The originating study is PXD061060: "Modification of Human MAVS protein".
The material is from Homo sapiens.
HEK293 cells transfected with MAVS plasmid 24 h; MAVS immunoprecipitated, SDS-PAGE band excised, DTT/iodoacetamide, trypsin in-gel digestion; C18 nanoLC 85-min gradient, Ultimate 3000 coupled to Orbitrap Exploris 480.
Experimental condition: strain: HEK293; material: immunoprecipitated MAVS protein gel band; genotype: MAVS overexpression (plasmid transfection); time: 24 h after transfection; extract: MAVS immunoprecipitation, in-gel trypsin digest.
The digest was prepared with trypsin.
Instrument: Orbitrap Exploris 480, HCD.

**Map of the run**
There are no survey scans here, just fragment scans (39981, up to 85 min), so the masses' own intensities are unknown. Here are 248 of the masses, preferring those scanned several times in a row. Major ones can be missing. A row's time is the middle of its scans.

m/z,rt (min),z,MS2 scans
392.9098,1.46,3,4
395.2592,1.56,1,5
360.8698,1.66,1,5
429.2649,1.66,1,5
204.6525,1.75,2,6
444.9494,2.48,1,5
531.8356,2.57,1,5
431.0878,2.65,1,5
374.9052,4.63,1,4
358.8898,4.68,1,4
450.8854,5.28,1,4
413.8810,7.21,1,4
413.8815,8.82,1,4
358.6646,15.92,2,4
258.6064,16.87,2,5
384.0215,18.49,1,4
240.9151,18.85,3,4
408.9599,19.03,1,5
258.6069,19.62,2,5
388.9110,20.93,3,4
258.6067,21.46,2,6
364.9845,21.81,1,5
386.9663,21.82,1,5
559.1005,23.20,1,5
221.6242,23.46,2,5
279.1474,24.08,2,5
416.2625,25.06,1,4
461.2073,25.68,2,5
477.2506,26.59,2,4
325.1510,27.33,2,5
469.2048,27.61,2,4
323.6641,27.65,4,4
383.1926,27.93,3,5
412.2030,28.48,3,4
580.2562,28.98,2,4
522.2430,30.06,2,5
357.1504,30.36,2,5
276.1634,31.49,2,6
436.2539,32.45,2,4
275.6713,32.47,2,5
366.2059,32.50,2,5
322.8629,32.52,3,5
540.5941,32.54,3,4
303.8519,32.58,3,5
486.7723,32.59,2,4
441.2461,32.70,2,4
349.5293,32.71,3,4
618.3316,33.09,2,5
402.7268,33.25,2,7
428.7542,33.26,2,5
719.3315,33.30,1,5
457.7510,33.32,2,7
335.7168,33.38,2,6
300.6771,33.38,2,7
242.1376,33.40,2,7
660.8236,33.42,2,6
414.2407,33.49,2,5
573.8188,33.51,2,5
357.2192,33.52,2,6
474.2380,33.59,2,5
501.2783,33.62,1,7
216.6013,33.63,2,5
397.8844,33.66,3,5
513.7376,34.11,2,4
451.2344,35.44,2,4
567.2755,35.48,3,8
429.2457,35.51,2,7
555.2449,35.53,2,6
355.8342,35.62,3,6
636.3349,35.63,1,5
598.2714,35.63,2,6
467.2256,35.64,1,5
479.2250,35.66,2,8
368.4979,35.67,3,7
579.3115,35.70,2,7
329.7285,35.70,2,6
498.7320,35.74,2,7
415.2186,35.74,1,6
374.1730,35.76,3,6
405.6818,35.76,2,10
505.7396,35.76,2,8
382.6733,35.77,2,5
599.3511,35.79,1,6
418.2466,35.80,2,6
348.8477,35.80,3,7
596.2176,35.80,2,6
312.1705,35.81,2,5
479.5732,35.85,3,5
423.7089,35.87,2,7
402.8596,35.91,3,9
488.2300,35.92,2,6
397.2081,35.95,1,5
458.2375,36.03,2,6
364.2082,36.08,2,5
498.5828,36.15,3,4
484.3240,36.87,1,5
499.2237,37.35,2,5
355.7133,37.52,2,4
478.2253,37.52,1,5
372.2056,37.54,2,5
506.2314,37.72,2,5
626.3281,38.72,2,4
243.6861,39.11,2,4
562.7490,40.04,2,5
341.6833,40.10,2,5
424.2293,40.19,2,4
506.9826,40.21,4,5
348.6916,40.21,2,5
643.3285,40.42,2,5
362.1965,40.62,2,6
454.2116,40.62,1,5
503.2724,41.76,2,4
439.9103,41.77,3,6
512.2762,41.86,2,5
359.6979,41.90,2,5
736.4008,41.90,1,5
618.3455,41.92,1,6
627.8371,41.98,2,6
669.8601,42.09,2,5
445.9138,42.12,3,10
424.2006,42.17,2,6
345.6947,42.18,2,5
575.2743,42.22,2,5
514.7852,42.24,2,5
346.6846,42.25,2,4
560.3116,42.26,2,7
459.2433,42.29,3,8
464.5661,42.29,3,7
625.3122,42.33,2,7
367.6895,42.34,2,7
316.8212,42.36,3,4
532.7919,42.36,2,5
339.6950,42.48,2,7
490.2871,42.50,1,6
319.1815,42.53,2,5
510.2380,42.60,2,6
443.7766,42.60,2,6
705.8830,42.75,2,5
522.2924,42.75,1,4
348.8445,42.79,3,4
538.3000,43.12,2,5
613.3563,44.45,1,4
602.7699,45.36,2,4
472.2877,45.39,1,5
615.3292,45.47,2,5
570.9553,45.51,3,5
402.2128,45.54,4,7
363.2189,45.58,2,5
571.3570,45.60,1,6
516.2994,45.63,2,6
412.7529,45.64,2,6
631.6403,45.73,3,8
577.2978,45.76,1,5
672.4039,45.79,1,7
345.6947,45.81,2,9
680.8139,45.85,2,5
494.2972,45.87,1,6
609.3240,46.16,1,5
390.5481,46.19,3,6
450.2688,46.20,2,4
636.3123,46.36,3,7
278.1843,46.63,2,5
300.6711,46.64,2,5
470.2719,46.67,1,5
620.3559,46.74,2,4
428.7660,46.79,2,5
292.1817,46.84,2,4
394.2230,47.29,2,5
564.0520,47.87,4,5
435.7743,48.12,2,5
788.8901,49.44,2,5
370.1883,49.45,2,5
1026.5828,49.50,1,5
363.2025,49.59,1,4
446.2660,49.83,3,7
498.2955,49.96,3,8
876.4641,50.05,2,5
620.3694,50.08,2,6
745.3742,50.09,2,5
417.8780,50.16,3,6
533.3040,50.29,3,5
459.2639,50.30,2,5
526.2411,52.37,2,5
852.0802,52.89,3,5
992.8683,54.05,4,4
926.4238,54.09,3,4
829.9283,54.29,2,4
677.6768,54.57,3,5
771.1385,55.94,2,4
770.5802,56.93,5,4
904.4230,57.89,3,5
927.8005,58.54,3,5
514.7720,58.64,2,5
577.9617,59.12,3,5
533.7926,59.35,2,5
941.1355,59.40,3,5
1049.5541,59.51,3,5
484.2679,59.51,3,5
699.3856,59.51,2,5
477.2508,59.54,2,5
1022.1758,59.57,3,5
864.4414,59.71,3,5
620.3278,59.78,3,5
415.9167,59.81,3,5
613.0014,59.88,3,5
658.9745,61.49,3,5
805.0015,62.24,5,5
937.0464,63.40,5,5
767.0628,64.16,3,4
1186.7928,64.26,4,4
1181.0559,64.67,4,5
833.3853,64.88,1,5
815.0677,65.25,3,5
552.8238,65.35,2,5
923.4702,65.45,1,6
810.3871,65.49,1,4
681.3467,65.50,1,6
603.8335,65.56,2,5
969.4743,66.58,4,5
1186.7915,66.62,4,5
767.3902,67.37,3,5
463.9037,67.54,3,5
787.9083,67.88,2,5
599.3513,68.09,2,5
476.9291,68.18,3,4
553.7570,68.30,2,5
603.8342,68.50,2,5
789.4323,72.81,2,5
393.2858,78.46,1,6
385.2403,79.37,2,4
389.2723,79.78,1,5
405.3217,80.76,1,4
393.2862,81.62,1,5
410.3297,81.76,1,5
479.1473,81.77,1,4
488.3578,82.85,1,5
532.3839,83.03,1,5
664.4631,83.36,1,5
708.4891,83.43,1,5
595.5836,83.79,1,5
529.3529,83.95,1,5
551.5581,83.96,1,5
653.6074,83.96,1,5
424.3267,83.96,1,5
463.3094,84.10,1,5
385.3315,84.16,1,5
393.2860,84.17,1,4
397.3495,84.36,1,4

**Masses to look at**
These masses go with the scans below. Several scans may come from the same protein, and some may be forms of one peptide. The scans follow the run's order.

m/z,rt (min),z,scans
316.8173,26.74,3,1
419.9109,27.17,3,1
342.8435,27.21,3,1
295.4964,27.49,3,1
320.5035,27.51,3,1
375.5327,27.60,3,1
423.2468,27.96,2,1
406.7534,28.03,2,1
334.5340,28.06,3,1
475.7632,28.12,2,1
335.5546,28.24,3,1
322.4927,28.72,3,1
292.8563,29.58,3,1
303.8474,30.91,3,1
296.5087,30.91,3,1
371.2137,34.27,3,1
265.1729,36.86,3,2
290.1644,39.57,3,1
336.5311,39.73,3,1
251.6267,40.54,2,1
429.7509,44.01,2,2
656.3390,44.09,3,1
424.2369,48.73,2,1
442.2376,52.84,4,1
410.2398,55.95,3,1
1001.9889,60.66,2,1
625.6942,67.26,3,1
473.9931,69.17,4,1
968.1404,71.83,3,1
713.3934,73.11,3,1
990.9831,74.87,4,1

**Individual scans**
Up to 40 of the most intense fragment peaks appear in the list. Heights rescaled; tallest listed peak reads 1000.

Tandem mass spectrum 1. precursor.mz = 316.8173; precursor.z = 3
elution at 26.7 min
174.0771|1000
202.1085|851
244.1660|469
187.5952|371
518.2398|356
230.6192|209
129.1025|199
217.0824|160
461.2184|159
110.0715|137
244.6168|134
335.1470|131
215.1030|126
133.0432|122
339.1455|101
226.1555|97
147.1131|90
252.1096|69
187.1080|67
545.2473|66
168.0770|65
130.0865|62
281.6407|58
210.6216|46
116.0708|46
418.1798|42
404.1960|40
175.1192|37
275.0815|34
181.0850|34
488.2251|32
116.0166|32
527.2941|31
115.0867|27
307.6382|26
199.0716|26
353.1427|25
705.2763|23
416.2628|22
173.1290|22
Possible identities:
- [-17.0265]-QPHQAC[+57.0215]PK (90%)
From: Ankyrin repeat and LEM domain-containing protein 1 (ANKLE1, Q8NAG6)
Peak annotations: 110.0715 = imm. H; 129.1025 = y1-H2O; 130.0865 = y1-NH3; 133.0432 = imm. C(cam); 147.1131 = y1; 226.1555 = y2-H2O; 244.1660 = y2; 353.1427 = b6++; 404.1960 = y3; 545.2473 = b5; 705.2763 = b6

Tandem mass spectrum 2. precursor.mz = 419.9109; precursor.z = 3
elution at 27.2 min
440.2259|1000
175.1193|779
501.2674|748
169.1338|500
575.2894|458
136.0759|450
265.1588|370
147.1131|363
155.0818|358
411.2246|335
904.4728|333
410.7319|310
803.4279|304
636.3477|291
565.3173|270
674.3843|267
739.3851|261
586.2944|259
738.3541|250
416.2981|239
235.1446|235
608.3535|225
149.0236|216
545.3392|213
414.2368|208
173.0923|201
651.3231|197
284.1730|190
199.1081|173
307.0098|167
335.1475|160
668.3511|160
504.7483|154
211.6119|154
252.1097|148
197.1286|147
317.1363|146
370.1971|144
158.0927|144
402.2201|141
Possible identities:
- KKPTEEEIRK (99%)
From: tRNA endonuclease ANKZF1 (ANKZF1, Q9H8Y5)
Peak annotations: 147.1131 = y1; 402.2201 = y6++; 414.2368 = prec-NH3+++; 416.2981 = y3; 501.2674 = y8++; 545.3392 = y4; 565.3173 = y9++; 674.3843 = y5; 803.4279 = y6; 904.4728 = y7

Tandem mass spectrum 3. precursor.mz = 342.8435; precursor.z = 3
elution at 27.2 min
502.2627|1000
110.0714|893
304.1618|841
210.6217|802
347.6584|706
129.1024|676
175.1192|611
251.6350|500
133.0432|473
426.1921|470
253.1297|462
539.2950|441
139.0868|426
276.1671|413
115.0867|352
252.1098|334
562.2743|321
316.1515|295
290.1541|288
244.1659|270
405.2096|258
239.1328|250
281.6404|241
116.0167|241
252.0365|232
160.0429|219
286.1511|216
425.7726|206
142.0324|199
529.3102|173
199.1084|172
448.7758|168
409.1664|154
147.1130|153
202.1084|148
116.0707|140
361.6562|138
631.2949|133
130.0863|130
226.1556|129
Possible identities:
- KC[+57.0215]HVPETR (99%)
From: Thimet oligopeptidase (THOP1, P52888)
Peak annotations: 110.0714 = imm. H; 133.0432 = imm. C(cam); 175.1192 = y1; 251.6350 = y4++; 276.1671 = y2; 405.2096 = y3; 409.1664 = b3-NH3; 426.1921 = b3; 502.2627 = y4

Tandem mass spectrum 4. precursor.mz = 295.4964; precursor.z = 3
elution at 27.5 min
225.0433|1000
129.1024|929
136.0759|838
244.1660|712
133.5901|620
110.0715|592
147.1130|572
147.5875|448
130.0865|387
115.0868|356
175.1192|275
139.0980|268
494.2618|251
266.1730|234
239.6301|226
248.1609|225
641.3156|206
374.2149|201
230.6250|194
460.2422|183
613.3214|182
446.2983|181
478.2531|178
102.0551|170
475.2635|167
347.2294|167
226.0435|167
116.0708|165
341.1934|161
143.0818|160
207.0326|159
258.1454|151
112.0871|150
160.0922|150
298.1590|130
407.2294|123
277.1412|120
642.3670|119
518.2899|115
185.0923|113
Possible identities:
- RHPSYPK (99%)
From: Fanconi anemia group D2 protein (FANCD2, Q9BXW9)
Peak annotations: 110.0715 = imm. H; 112.0871 = imm. R-NH3; 129.1024 = y1-H2O; 130.0865 = y1-NH3; 136.0759 = imm. Y; 147.1130 = y1; 147.5875 = b2++; 185.0923 = internal-PS; 230.6250 = b4-H2O++; 239.6301 = b4++; 244.1660 = y2; 266.1730 = a2; 277.1412 = b2-NH3; 407.2294 = y3; 460.2422 = b4-H2O; 478.2531 = b4; 494.2618 = y4; 613.3214 = a5; 641.3156 = b5

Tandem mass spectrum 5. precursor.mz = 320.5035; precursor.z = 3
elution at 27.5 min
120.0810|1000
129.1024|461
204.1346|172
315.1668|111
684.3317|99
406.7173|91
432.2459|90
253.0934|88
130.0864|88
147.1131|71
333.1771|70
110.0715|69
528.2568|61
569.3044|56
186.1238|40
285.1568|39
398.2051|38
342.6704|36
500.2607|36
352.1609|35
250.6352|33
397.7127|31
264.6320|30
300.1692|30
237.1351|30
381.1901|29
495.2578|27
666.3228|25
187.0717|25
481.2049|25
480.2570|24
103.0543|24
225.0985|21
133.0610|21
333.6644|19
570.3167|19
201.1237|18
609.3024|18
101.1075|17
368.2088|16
Possible identities:
- FKDHVEGK (99%)
From: Puromycin-sensitive aminopeptidase (NPEPPS, P55786)
Peak annotations: 101.1075 = imm. K; 110.0715 = imm. H; 120.0810 = imm. F; 129.1024 = y1-H2O; 130.0864 = y1-NH3; 147.1131 = y1; 186.1238 = y2-H2O; 187.0717 = internal-EG; 204.1346 = y2; 225.0985 = internal-DH-CO; 237.1351 = internal-HV; 253.0934 = internal-DH; 264.6320 = b4++; 285.1568 = y5++; 315.1668 = y3-H2O; 333.1771 = y3; 333.6644 = y6-H2O++; 342.6704 = y6++; 352.1609 = internal-DHV; 381.1901 = internal-KDH; 397.7127 = y7-H2O++; 398.2051 = y7-NH3++; 406.7173 = y7++; 432.2459 = y4; 480.2570 = internal-KDHV; 481.2049 = internal-DHVE; 500.2607 = a4; 528.2568 = b4; 569.3044 = y5; 666.3228 = y6-H2O; 684.3317 = y6

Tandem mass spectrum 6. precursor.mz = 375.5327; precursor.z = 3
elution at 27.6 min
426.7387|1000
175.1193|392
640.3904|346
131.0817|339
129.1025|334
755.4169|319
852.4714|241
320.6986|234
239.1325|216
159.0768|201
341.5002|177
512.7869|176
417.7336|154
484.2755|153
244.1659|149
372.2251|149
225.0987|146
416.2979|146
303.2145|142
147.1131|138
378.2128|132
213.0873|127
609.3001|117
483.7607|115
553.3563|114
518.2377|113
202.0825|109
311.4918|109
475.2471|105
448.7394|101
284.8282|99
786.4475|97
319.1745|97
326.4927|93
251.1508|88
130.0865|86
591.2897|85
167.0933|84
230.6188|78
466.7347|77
Possible identities:
- VGGGPSPAQPAGK at M+2 (30%)
From: Angiomotin-like protein 1 (AMOTL1, Q8IY63), if the peptide is right
Peak annotations: 129.1025 = a2; 130.0865 = y1-NH3; 147.1131 = y1; 372.2251 = y4; 378.2128 = y8++; 417.7336 = y9-H2O++; 426.7387 = y9++; 475.2471 = y11-NH3++; 483.7607 = y11++; 755.4169 = y8; 852.4714 = y9

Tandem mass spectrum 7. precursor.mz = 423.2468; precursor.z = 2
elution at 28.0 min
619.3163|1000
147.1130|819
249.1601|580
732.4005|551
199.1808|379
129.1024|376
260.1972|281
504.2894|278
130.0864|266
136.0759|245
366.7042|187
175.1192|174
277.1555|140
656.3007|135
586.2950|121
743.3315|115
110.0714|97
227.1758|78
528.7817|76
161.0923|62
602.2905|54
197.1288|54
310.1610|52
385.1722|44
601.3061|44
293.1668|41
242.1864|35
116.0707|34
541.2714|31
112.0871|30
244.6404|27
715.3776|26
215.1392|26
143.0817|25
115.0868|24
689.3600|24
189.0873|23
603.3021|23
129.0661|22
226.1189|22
Possible identities:
- ILDSNKR (95%)
From: Transportin-1 (TNPO1, Q92973)
Peak annotations: 112.0871 = imm. R-NH3; 175.1192 = y1; 199.1808 = a2; 227.1758 = b2; 310.1610 = y5++; 366.7042 = y6++; 504.2894 = y4; 601.3061 = y5-H2O; 602.2905 = y5-NH3; 619.3163 = y5; 715.3776 = y6-NH3; 732.4005 = y6

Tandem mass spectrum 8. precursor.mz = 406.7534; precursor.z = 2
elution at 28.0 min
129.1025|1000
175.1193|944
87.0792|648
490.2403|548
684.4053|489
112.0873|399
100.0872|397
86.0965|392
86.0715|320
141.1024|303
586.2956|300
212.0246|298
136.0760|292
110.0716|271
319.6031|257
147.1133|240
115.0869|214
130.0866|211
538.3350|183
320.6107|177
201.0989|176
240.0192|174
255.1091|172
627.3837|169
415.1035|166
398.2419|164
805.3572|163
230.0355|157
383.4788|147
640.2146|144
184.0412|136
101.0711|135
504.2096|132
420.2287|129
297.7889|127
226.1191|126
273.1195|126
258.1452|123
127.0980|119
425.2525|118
Possible identities:
- KGPAAIQK (90%)
From: Keratin, type I cytoskeletal 9 (KRT9, P35527) (or a close relative), a common contaminant
Peak annotations: 86.0965 = imm. L/I; 101.0711 = imm. Q; 129.1025 = y1-H2O; 130.0866 = y1-NH3; 147.1133 = y1; 258.1452 = y2-NH3; 398.2419 = prec-NH3++; 425.2525 = b5; 538.3350 = b6; 627.3837 = y6; 684.4053 = y7

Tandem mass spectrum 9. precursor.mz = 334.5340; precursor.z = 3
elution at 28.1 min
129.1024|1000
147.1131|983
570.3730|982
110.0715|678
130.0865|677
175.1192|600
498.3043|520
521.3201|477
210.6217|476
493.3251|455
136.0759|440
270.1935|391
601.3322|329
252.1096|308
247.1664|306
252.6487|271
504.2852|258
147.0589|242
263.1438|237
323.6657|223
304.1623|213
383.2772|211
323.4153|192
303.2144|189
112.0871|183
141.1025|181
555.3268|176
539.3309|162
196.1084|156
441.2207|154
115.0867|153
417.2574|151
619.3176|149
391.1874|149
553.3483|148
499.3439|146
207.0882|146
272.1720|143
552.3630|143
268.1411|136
Compared with scan 7, this peptide measures about 156.10 Da heavier. Shared peaks include that scan's y1, y4 and y5. Shifted by that mass: scan 7's b2 to 383.2772 (b3 here).
Possible identities:
- RILDSNKR (99%)
From: Transportin-1 (TNPO1, Q92973)
Peak annotations: 112.0871 = imm. R-NH3; 175.1192 = y1; 252.6487 = y4++; 270.1935 = b2; 303.2144 = y2; 383.2772 = b3; 417.2574 = y3; 498.3043 = b4; 504.2852 = y4; 619.3176 = y5

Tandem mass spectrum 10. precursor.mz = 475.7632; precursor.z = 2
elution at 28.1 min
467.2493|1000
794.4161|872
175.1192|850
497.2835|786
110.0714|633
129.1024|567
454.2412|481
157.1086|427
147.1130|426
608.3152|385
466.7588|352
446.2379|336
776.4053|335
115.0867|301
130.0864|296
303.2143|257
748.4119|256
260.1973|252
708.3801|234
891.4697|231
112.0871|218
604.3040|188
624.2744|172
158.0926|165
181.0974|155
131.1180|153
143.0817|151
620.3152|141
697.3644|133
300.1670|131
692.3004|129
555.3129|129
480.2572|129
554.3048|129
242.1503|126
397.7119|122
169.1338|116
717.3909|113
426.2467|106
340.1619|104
Possible identities:
- RPAEPGPAR (99%)
From: Prolyl 3-hydroxylase OGFOD1 (OGFOD1, Q8N543)
Peak annotations: 112.0871 = imm. R-NH3; 157.1086 = y1-H2O; 158.0926 = y1-NH3; 175.1192 = y1; 397.7119 = y8++; 426.2467 = a4; 454.2412 = b4; 466.7588 = prec-H2O++; 467.2493 = prec-NH3++; 480.2572 = y5-NH3; 497.2835 = y5; 608.3152 = b6; 697.3644 = y7; 748.4119 = a8; 776.4053 = b8; 794.4161 = y8

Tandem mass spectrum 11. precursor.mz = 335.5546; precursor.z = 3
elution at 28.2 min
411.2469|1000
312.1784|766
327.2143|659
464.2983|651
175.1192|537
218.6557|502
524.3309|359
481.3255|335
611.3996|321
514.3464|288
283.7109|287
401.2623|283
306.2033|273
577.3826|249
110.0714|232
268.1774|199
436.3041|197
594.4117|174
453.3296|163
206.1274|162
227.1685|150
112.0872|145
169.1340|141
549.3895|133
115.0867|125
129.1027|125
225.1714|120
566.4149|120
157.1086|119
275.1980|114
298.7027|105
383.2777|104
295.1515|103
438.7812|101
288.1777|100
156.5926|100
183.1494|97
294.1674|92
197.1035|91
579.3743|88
Possible identities:
- KRPVIVHR (99%)
From: Threonine--tRNA ligase 1, cytoplasmic (TARS1, P26639)
Peak annotations: 110.0714 = imm. H; 112.0872 = imm. R-NH3; 156.5926 = y2++; 157.1086 = y1-H2O; 175.1192 = y1; 206.1274 = y3++; 268.1774 = b2-NH3; 294.1674 = y2-H2O; 295.1515 = y2-NH3; 312.1784 = y2; 411.2469 = y3; 438.7812 = y7++; 453.3296 = a4; 464.2983 = b4-NH3; 481.3255 = b4; 524.3309 = y4; 566.4149 = a5; 577.3826 = b5-NH3; 594.4117 = b5

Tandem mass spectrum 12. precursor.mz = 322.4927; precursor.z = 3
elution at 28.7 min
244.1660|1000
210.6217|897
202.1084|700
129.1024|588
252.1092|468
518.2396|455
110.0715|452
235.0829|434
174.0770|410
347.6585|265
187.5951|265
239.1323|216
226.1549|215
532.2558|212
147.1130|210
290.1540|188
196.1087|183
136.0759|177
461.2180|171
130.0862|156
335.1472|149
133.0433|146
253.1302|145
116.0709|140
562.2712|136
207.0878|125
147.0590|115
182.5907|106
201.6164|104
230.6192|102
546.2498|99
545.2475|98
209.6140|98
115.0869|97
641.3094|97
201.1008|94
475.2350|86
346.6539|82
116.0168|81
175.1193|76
Against scan 1, this peptide measures about 17.03 Da heavier. Shared peaks include scan 1's y1 and y2. Moved by the same mass: scan 1's b5 to 562.2712.
Possible identities:
- QPHQAC[+57.0215]PK (99%)
From: Ankyrin repeat and LEM domain-containing protein 1 (ANKLE1, Q8NAG6)
Peak annotations: 110.0715 = imm. H; 129.1024 = y1-H2O; 130.0862 = y1-NH3; 133.0433 = imm. C(cam); 147.1130 = y1; 226.1549 = y2-H2O; 244.1660 = y2; 475.2350 = y4; 545.2475 = b5-NH3; 562.2712 = b5

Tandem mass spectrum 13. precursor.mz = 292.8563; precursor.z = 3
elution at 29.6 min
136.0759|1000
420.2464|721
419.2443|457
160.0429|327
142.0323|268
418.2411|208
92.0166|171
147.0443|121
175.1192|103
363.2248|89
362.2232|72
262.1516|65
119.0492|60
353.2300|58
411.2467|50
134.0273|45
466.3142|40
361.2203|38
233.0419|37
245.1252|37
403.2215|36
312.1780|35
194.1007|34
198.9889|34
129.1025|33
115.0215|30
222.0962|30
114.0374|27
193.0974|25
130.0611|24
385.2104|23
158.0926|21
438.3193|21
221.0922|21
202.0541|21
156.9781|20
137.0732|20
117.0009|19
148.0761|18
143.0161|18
Relative to scan 11, the neutral mass is about 128.09 Da lighter. The peaks in common include that scan's y1, y2 and y3. Moved by the same mass: that scan's b4 to 353.2300 (b3 here), b5 to 466.3142 (b4 here).
Possible identities:
- RPVIVHR (90%)
From: Threonine--tRNA ligase 1, cytoplasmic (TARS1, P26639)
Peak annotations: 158.0926 = y1-NH3; 175.1192 = y1; 312.1780 = y2; 353.2300 = b3; 411.2467 = y3; 438.3193 = a4; 466.3142 = b4

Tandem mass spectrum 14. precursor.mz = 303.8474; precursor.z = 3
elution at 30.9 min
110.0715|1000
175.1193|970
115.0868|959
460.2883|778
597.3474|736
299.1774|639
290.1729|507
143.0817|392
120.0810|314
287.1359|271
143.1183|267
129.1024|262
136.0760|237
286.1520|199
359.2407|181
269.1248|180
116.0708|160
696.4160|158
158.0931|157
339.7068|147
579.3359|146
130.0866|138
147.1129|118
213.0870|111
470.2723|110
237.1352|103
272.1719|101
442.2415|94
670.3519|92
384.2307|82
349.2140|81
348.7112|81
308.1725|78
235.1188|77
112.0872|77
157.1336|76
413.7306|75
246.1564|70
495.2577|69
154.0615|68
Possible identities:
- AAAVHTAIR (99%)
From: Exocyst complex component 8 (EXOC8, Q8IYI6)
Peak annotations: 110.0715 = imm. H; 112.0872 = imm. R-NH3; 115.0868 = a2; 143.0817 = b2; 158.0931 = y1-NH3; 175.1193 = y1; 237.1352 = internal-VH; 290.1729 = y5-H2O++; 299.1774 = y5++; 308.1725 = internal-AVH; 339.7068 = y6-H2O++; 348.7112 = y6++; 359.2407 = y3; 384.2307 = y7++; 460.2883 = y4; 579.3359 = y5-H2O; 597.3474 = y5; 696.4160 = y6

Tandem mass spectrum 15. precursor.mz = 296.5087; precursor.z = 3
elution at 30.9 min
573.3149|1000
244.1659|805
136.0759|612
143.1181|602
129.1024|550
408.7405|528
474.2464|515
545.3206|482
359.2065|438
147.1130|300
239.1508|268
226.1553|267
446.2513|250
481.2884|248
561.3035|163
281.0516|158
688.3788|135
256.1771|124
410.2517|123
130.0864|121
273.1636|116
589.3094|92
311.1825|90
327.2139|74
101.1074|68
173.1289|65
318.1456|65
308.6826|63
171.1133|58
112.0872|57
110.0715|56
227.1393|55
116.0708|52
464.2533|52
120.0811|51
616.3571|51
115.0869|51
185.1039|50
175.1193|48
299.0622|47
Possible identities:
- AVRPGYPK (99%)
From: Vitronectin (VTN, P04004)
Peak annotations: 101.1074 = imm. K; 112.0872 = imm. R-NH3; 129.1024 = y1-H2O; 130.0864 = y1-NH3; 136.0759 = imm. Y; 143.1181 = a2; 147.1130 = y1; 171.1133 = b2; 226.1553 = y2-H2O; 227.1393 = y2-NH3; 244.1659 = y2; 256.1771 = internal-VR; 311.1825 = internal-RPG; 318.1456 = internal-PGY; 327.2139 = b3; 359.2065 = y6++; 408.7405 = y7++; 410.2517 = internal-VRPG; 464.2533 = y4; 474.2464 = internal-RPGY; 481.2884 = b5; 561.3035 = y5

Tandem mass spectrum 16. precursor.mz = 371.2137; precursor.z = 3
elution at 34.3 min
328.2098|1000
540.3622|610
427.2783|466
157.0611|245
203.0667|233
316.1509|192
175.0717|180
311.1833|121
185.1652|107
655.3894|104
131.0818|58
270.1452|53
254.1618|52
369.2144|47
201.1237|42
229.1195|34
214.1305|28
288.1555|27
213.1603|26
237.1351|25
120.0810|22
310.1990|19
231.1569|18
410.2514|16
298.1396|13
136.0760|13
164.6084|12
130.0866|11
Possible identities: unknown

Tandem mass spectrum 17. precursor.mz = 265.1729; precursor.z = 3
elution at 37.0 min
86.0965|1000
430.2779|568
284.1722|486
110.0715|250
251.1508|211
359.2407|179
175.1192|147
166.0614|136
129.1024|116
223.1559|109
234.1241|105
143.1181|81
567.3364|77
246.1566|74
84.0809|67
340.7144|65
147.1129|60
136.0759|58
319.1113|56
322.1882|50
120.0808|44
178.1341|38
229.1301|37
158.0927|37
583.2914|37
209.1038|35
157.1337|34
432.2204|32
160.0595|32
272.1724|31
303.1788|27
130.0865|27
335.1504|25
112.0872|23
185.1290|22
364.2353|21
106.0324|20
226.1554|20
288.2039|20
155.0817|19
Possible identities:
- LLHALAR (99%)
From: Transportin-3 (TNPO3, Q9Y5L0) (or a close relative)
Peak annotations: 86.0965 = imm. L/I; 110.0715 = imm. H; 112.0872 = imm. R-NH3; 157.1337 = internal-AL-CO; 158.0927 = y1-NH3; 175.1192 = y1; 185.1290 = internal-AL; 209.1038 = internal-HA; 223.1559 = internal-LH-CO; 229.1301 = y2-NH3; 246.1566 = y2; 251.1508 = internal-LH; 284.1722 = y5++; 322.1882 = internal-LHA; 340.7144 = y6++; 359.2407 = y3; 364.2353 = b3; 430.2779 = y4; 567.3364 = y5

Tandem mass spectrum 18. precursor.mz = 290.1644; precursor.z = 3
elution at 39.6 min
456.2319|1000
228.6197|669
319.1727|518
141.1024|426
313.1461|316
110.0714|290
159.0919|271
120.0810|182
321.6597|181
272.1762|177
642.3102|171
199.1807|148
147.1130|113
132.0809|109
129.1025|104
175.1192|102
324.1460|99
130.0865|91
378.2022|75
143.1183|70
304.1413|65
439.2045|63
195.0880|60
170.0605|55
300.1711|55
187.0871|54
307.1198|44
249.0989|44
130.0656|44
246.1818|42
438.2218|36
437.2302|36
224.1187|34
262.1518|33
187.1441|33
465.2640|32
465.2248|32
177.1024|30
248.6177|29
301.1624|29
Possible identities:
- LLWHGSR (99%)
From: Poly [ADP-ribose] polymerase 1 (PARP1, P09874) (or a close relative)
Peak annotations: 110.0714 = imm. H; 159.0919 = imm. W; 175.1192 = y1; 195.0880 = internal-HG; 199.1807 = a2; 228.6197 = y4++; 262.1518 = y2; 272.1762 = internal-LW-CO; 300.1711 = internal-LW; 301.1624 = y3-H2O; 313.1461 = y5-NH3++; 319.1727 = y3; 321.6597 = y5++; 324.1460 = internal-WH; 378.2022 = y6++; 437.2302 = internal-LWH; 438.2218 = y4-H2O; 439.2045 = y4-NH3; 456.2319 = y4; 642.3102 = y5

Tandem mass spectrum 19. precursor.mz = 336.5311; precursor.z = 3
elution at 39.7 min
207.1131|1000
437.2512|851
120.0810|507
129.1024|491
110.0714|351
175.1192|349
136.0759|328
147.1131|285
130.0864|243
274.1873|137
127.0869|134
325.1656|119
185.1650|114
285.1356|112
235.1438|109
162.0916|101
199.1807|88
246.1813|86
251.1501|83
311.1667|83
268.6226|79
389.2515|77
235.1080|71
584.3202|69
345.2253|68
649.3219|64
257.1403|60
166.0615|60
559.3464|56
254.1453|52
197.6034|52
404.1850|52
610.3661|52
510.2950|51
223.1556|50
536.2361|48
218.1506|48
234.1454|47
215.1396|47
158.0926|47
Possible identities:
- LHFHNLVK (99%)
From: Nucleolar protein 56 (NOP56, O00567)
Peak annotations: 110.0714 = imm. H; 120.0810 = imm. F; 129.1024 = y1-H2O; 130.0864 = y1-NH3; 147.1131 = y1; 223.1556 = a2; 246.1813 = y2; 251.1501 = b2; 325.1656 = b5++; 536.2361 = internal-HFHN; 610.3661 = y5; 649.3219 = b5

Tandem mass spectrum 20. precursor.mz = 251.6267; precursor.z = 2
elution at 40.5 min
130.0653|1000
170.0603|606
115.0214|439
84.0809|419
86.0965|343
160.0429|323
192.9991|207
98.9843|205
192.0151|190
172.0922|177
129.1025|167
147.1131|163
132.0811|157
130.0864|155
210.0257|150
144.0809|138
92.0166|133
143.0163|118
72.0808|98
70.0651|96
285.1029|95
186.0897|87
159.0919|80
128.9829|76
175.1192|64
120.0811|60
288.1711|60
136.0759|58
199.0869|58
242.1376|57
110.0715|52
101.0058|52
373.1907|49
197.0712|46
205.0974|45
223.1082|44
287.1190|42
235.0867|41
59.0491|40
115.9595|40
Possible identities: not identified

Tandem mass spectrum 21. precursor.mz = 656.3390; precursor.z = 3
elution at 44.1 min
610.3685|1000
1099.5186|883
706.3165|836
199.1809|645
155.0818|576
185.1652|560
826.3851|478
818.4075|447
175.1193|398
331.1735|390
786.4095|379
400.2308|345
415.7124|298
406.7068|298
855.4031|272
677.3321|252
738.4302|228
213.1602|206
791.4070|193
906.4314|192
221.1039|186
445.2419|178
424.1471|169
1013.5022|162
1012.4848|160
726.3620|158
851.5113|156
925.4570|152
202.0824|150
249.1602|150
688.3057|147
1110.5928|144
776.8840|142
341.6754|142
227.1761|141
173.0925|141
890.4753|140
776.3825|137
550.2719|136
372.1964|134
Possible identities:
- LLPHMH[+57.0215]NIVEYM[+15.9949]LQR (15%)
- LLPH[+57.0215]MHNIVEYM[+15.9949]LQR (15%)
- LLPHM[+57.0215]HNIVEYM[+15.9949]LQR (10%)
The peaks do not settle the modification site.
From: Transportin-1 (TNPO1, Q92973), if the peptide is right
Peak annotations (first sequence): 175.1193 = y1; 199.1809 = a2; 227.1761 = b2; 726.3620 = y5; 776.3825 = b12++; 776.8840 = b12++ 13C; 786.4095 = b6; 791.4070 = y6-CH4SO; 855.4031 = y6; 890.4753 = y7-CH4SO

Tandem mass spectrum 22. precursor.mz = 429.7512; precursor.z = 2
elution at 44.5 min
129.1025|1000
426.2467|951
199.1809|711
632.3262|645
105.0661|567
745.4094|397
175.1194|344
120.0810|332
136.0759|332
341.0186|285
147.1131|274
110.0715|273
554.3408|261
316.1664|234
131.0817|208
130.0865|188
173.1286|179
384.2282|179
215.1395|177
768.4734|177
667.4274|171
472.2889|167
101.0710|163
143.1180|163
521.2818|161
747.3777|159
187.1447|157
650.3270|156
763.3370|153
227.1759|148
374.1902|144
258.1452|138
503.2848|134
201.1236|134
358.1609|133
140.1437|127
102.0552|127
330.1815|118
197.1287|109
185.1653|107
Possible identities:
- LLEDLQK (95%)
From: ATP-dependent DNA/RNA helicase DHX36 (DHX36, Q9H2U1) (or a close relative)
Peak annotations: 101.0710 = imm. Q; 102.0552 = imm. E; 129.1025 = y1-H2O; 130.0865 = y1-NH3; 147.1131 = y1; 199.1809 = a2; 227.1759 = b2; 258.1452 = y2-NH3; 358.1609 = internal-LED; 503.2848 = y4; 632.3262 = y5; 745.4094 = y6
Looks chimeric with: SC[+57.0215]GTLTLKPPGR/3 at m/z 429.57, with 175.1194 = y1; 426.2467 = y4; 554.3408 = y5; 667.4274 = y6; 768.4734 = y7

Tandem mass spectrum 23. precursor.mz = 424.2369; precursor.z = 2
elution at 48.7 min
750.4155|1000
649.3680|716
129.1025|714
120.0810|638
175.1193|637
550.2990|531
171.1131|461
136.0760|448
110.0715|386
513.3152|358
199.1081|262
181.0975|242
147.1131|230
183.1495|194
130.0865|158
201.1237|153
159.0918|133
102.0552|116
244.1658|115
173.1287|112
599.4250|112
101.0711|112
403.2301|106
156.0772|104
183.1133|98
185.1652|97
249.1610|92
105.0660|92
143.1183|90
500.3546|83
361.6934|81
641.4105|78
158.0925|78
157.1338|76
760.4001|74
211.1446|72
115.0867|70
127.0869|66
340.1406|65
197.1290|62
Possible identities:
- PTVFLDR (99%)
From: Transportin-3 (TNPO3, Q9Y5L0)
Peak annotations: 120.0810 = imm. F; 158.0925 = y1-NH3; 171.1131 = a2; 173.1287 = internal-TV-CO; 175.1193 = y1; 181.0975 = b2-H2O; 183.1133 = internal-TV-H2O; 199.1081 = b2; 201.1237 = internal-TV; 403.2301 = y3; 550.2990 = y4; 649.3680 = y5; 750.4155 = y6

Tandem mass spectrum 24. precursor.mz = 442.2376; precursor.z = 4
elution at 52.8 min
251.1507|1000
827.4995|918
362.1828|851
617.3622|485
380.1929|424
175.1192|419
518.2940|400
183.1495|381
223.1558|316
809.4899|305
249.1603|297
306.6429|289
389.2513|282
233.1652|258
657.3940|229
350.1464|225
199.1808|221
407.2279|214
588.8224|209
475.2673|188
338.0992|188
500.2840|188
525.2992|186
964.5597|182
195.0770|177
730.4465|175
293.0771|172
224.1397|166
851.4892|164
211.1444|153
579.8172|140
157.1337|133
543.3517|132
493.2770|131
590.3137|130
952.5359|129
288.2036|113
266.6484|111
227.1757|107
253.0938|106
Possible identities:
- HLEIN[-17.0265]PDHPIVETLR (90%)
From: Heat shock protein HSP 90-beta (HSP90AB1, P08238)
Peak annotations: 175.1192 = y1; 183.1495 = internal-PI-CO; 195.0770 = internal-N[-17.0265]P; 211.1444 = internal-PI; 223.1558 = a2; 251.1507 = b2; 253.0938 = internal-DH; 288.2036 = y2; 350.1464 = internal-PDH; 362.1828 = b3-H2O; 380.1929 = b3; 389.2513 = y3; 475.2673 = b4-H2O; 493.2770 = b4; 500.2840 = y4-H2O; 518.2940 = y4; 579.8172 = y10-H2O++; 588.8224 = y10++; 617.3622 = y5; 730.4465 = y6; 809.4899 = y7-H2O; 827.4995 = y7; 964.5597 = y8

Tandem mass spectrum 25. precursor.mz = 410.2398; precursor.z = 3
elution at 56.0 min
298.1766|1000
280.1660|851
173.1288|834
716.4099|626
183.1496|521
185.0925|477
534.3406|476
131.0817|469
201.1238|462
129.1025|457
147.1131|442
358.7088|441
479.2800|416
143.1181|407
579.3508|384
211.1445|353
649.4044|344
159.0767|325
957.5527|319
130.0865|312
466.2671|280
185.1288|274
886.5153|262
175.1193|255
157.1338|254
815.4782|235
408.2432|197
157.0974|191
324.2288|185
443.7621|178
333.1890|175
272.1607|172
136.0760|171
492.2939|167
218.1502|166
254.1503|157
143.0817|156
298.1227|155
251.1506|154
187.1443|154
Possible identities:
- ASLAAVHLFTAK (99%)
From: Vacuolar protein sorting-associated protein 51 homolog (VPS51, Q9UID3)
Peak annotations: 129.1025 = y1-H2O; 130.0865 = y1-NH3; 131.0817 = a2; 143.0817 = internal-AA; 147.1131 = y1; 157.1338 = internal-LA-CO; 159.0767 = b2; 185.1288 = internal-LA; 201.1238 = y2-NH3; 218.1502 = y2; 251.1506 = internal-HL; 254.1503 = b3-H2O; 272.1607 = b3; 358.7088 = y6++; 408.2432 = y7++; 443.7621 = y8++; 466.2671 = y4; 479.2800 = y9++; 579.3508 = y5; 716.4099 = y6; 815.4782 = y7; 886.5153 = y8; 957.5527 = y9

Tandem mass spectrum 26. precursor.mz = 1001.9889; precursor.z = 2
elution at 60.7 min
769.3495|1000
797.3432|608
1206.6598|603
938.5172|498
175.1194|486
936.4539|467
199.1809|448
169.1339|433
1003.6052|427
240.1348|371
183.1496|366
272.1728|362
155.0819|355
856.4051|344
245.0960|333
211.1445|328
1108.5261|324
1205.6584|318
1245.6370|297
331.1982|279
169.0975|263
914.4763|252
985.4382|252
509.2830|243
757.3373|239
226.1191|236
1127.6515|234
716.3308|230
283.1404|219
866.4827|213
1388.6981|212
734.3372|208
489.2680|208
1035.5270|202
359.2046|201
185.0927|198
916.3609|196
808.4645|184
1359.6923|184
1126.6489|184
Possible identities:
- SLLDGEGPQAVGGQDVAFSR (60%)
From: SH3 and PX domain-containing protein 2B (SH3PXD2B, A1X283), if the peptide is right
Peak annotations: 175.1194 = y1; 936.4539 = y9; 1035.5270 = y10; 1388.6981 = y14

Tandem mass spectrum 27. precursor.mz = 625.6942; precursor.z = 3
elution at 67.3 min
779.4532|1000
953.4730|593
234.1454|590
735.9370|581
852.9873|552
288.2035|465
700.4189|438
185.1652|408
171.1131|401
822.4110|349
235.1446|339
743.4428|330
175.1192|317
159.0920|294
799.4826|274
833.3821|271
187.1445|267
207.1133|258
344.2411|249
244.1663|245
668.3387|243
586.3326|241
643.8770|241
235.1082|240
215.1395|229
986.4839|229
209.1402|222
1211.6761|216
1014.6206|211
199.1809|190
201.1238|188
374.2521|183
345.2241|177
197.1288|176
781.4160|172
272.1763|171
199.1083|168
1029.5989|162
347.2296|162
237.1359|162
Possible identities:
- GLFSAITRPTAVNSLISK (90%)
From: E3 UFM1-protein ligase 1 (UFL1, O94874)
Peak annotations: 171.1131 = b2; 234.1454 = y2; 347.2296 = y3; 643.8770 = y12++; 700.4189 = y13++; 735.9370 = y14++; 779.4532 = y15++; 852.9873 = y16++; 1029.5989 = y10

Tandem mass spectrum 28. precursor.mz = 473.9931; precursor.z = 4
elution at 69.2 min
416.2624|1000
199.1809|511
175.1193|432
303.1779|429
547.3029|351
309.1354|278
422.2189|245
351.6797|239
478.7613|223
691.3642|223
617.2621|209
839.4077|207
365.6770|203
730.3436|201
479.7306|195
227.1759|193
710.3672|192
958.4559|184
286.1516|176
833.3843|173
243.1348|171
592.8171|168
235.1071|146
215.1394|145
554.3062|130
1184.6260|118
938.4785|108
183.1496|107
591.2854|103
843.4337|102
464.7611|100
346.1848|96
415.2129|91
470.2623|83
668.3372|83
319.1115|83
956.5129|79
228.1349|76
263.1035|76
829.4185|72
Possible identities:
- LELNLEDFDIHELHR (90%)
From: E3 ubiquitin-protein ligase MARCHF7 (MARCHF7, Q9H992)
Peak annotations: 175.1193 = y1; 215.1394 = a2; 243.1348 = b2; 346.1848 = y5++; 470.2623 = b4; 554.3062 = y4; 591.2854 = y9++; 691.3642 = y5

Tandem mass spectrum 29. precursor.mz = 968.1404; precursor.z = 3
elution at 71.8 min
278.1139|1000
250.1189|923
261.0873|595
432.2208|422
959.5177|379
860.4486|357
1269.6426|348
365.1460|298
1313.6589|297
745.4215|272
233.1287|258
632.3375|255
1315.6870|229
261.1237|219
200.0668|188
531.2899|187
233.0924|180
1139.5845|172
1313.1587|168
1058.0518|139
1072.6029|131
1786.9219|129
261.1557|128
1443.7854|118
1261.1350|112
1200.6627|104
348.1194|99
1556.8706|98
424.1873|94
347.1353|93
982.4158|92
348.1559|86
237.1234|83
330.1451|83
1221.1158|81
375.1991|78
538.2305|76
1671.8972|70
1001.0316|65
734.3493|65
Possible identities:
- NYSPYYNTIDDLKDQIVDLTVGNNK (99%)
From: Keratin, type I cytoskeletal 9 (KRT9, P35527) (or a close relative), a common contaminant
Peak annotations: 233.1287 = internal-PY-CO; 250.1189 = a2; 261.0873 = b2-NH3; 261.1237 = internal-PY; 261.1557 = y2; 278.1139 = b2; 330.1451 = internal-YSP-H2O; 347.1353 = b3-H2O; 348.1194 = b3-NH3; 348.1559 = internal-YSP; 365.1460 = b3; 375.1991 = y3; 424.1873 = internal-PYY; 432.2208 = y4; 531.2899 = y5; 538.2305 = internal-PYYN; 632.3375 = y6; 745.4215 = y7; 860.4486 = y8; 959.5177 = y9; 1001.0316 = y18++; 1058.0518 = y19++; 1072.6029 = y10; 1139.5845 = y20++; 1200.6627 = y11; 1221.1158 = y21++; 1261.1350 = y22-NH3++; 1269.6426 = y22++; 1313.1587 = y23++; 1313.6589 = y23++ 13C; 1315.6870 = y12; 1443.7854 = y13; 1556.8706 = y14; 1671.8972 = y15; 1786.9219 = y16

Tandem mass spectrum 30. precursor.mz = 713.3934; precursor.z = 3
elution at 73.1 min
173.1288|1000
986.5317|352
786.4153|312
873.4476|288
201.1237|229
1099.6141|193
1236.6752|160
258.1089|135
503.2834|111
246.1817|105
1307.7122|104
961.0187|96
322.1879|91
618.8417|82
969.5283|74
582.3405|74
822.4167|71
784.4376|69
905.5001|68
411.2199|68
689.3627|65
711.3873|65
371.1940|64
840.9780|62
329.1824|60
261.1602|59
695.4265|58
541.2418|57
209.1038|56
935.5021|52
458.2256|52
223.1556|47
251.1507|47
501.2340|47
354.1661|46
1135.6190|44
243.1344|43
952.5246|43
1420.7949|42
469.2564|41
Possible identities:
- SLQELFLAHILSPWGAEVK (99%)
From: Poly [ADP-ribose] polymerase 1 (PARP1, P09874)
Peak annotations: 173.1288 = a2; 201.1237 = b2; 209.1038 = internal-AH; 223.1556 = internal-HI-CO; 243.1344 = internal-EL; 246.1817 = y2; 251.1507 = internal-HI; 258.1089 = internal-QE; 261.1602 = internal-LF; 322.1879 = internal-LAH; 329.1824 = b3; 371.1940 = internal-LQE; 458.2256 = b4; 469.2564 = internal-FLAH; 503.2834 = y5; 541.2418 = internal-PWGAE; 618.8417 = y11++; 689.3627 = y6; 784.4376 = y14++; 786.4153 = y7; 840.9780 = y15++; 873.4476 = y8; 905.5001 = y16++; 961.0187 = y17-NH3++; 969.5283 = y17++; 986.5317 = y9; 1099.6141 = y10; 1135.6190 = b10-NH3; 1236.6752 = y11; 1307.7122 = y12; 1420.7949 = y13

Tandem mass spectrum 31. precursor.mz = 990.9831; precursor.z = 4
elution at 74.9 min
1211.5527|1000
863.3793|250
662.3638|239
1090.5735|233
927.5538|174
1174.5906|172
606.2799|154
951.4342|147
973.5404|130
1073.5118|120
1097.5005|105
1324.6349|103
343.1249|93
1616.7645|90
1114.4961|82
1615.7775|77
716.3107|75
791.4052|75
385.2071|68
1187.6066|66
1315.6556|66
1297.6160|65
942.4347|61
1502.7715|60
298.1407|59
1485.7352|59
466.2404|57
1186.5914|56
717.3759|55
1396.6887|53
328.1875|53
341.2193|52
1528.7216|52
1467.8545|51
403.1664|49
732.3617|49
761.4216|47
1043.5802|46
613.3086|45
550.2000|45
Possible identities:
- DEDKDLFPLLEC[+57.0215]LSSVATALQSGFLPYC[+57.0215]EPVYQR (90%)
From: Transportin-1 (TNPO1, Q92973) (or a close relative)
Peak annotations: 403.1664 = internal-LEC[+57.0215]; 466.2404 = y3; 550.2000 = internal-PYC[+57.0215]E; 606.2799 = y9++; 662.3638 = y5; 716.3107 = b6; 791.4052 = y6; 863.3793 = b7; 951.4342 = y7; 1073.5118 = b9; 1114.4961 = y8; 1186.5914 = b10; 1211.5527 = y9; 1315.6556 = b11; 1324.6349 = y10; 1528.7216 = y12

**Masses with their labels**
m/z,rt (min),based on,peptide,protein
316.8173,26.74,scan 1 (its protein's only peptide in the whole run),[-17.0265]-QPHQAC[+57.0215]PK,ANKLE1 (rests on one peptide)
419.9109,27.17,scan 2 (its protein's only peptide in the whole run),KKPTEEEIRK,ANKZF1 (rests on one peptide)
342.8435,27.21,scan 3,KC[+57.0215]HVPETR,THOP1
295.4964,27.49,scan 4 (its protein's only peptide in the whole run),RHPSYPK,FANCD2 (rests on one peptide)
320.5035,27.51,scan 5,FKDHVEGK,NPEPPS
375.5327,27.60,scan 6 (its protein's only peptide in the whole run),VGGGPSPAQPAGK at M+2 (only a guess),"AMOTL1, if the peptide is right (rests on one peptide)"
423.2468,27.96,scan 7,ILDSNKR,TNPO1
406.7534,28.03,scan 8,KGPAAIQK,"KRT9 (or a close relative), a contaminant"
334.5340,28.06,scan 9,RILDSNKR,TNPO1
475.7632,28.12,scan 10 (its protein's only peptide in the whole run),RPAEPGPAR,OGFOD1 (rests on one peptide)
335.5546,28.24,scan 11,KRPVIVHR,TARS1
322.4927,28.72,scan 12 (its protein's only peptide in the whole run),QPHQAC[+57.0215]PK,ANKLE1 (rests on one peptide)
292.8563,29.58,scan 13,RPVIVHR,TARS1
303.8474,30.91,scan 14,AAAVHTAIR,EXOC8
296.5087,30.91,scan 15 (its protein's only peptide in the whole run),AVRPGYPK,VTN (rests on one peptide)
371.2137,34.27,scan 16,unassigned,-
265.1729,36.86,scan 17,LLHALAR,TNPO3 (or a close relative)
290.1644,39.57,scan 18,LLWHGSR,PARP1 (or a close relative)
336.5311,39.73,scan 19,LHFHNLVK,NOP56
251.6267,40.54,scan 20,unassigned,-
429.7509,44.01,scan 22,LLEDLQK,DHX36 (or a close relative)
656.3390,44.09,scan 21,LLPHMH[+57.0215]NIVEYM[+15.9949]LQR (only a guess),"TNPO1, if the peptide is right"
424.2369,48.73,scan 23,PTVFLDR,TNPO3
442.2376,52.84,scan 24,HLEIN[-17.0265]PDHPIVETLR,HSP90AB1
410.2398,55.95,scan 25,ASLAAVHLFTAK,VPS51
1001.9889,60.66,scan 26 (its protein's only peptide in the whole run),SLLDGEGPQAVGGQDVAFSR (uncertain),"SH3PXD2B, if the peptide is right (rests on one peptide)"
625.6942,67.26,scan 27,GLFSAITRPTAVNSLISK,UFL1
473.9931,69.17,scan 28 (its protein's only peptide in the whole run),LELNLEDFDIHELHR,MARCHF7 (rests on one peptide)
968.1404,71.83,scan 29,NYSPYYNTIDDLKDQIVDLTVGNNK,"KRT9 (or a close relative), a contaminant"
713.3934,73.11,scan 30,SLQELFLAHILSPWGAEVK,PARP1
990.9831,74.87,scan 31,DEDKDLFPLLEC[+57.0215]LSSVATALQSGFLPYC[+57.0215]EPVYQR,TNPO1 (or a close relative)

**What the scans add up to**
- Scans 7, 9 and 31: 3 peptides of Transportin-1 (TNPO1, Q92973). These scans cover residues 496-503 and 586-619 of its 898 residues. 1 of the peptides could also come from a close relative. Scan 21 may belong here too.
- Scans 8 and 29: 2 peptides of Keratin, type I cytoskeletal 9 (KRT9, P35527), a common contaminant. These scans cover residues 192-224 of its 623 residues.
- Scans 11 and 13: 2 peptides of Threonine--tRNA ligase 1, cytoplasmic (TARS1, P26639). These scans cover residues 584-591 of its 723 residues.
- Scans 17 and 23: 2 peptides of Transportin-3 (TNPO3, Q9Y5L0). These scans cover residues 372-378 and 608-614 of its 923 residues. 1 of the peptides could also come from a close relative.
- Scans 18 and 30: 2 peptides of Poly [ADP-ribose] polymerase 1 (PARP1, P09874). These scans cover residues 468-486 and 859-865 of its 1014 residues. 1 of the peptides could also come from a close relative.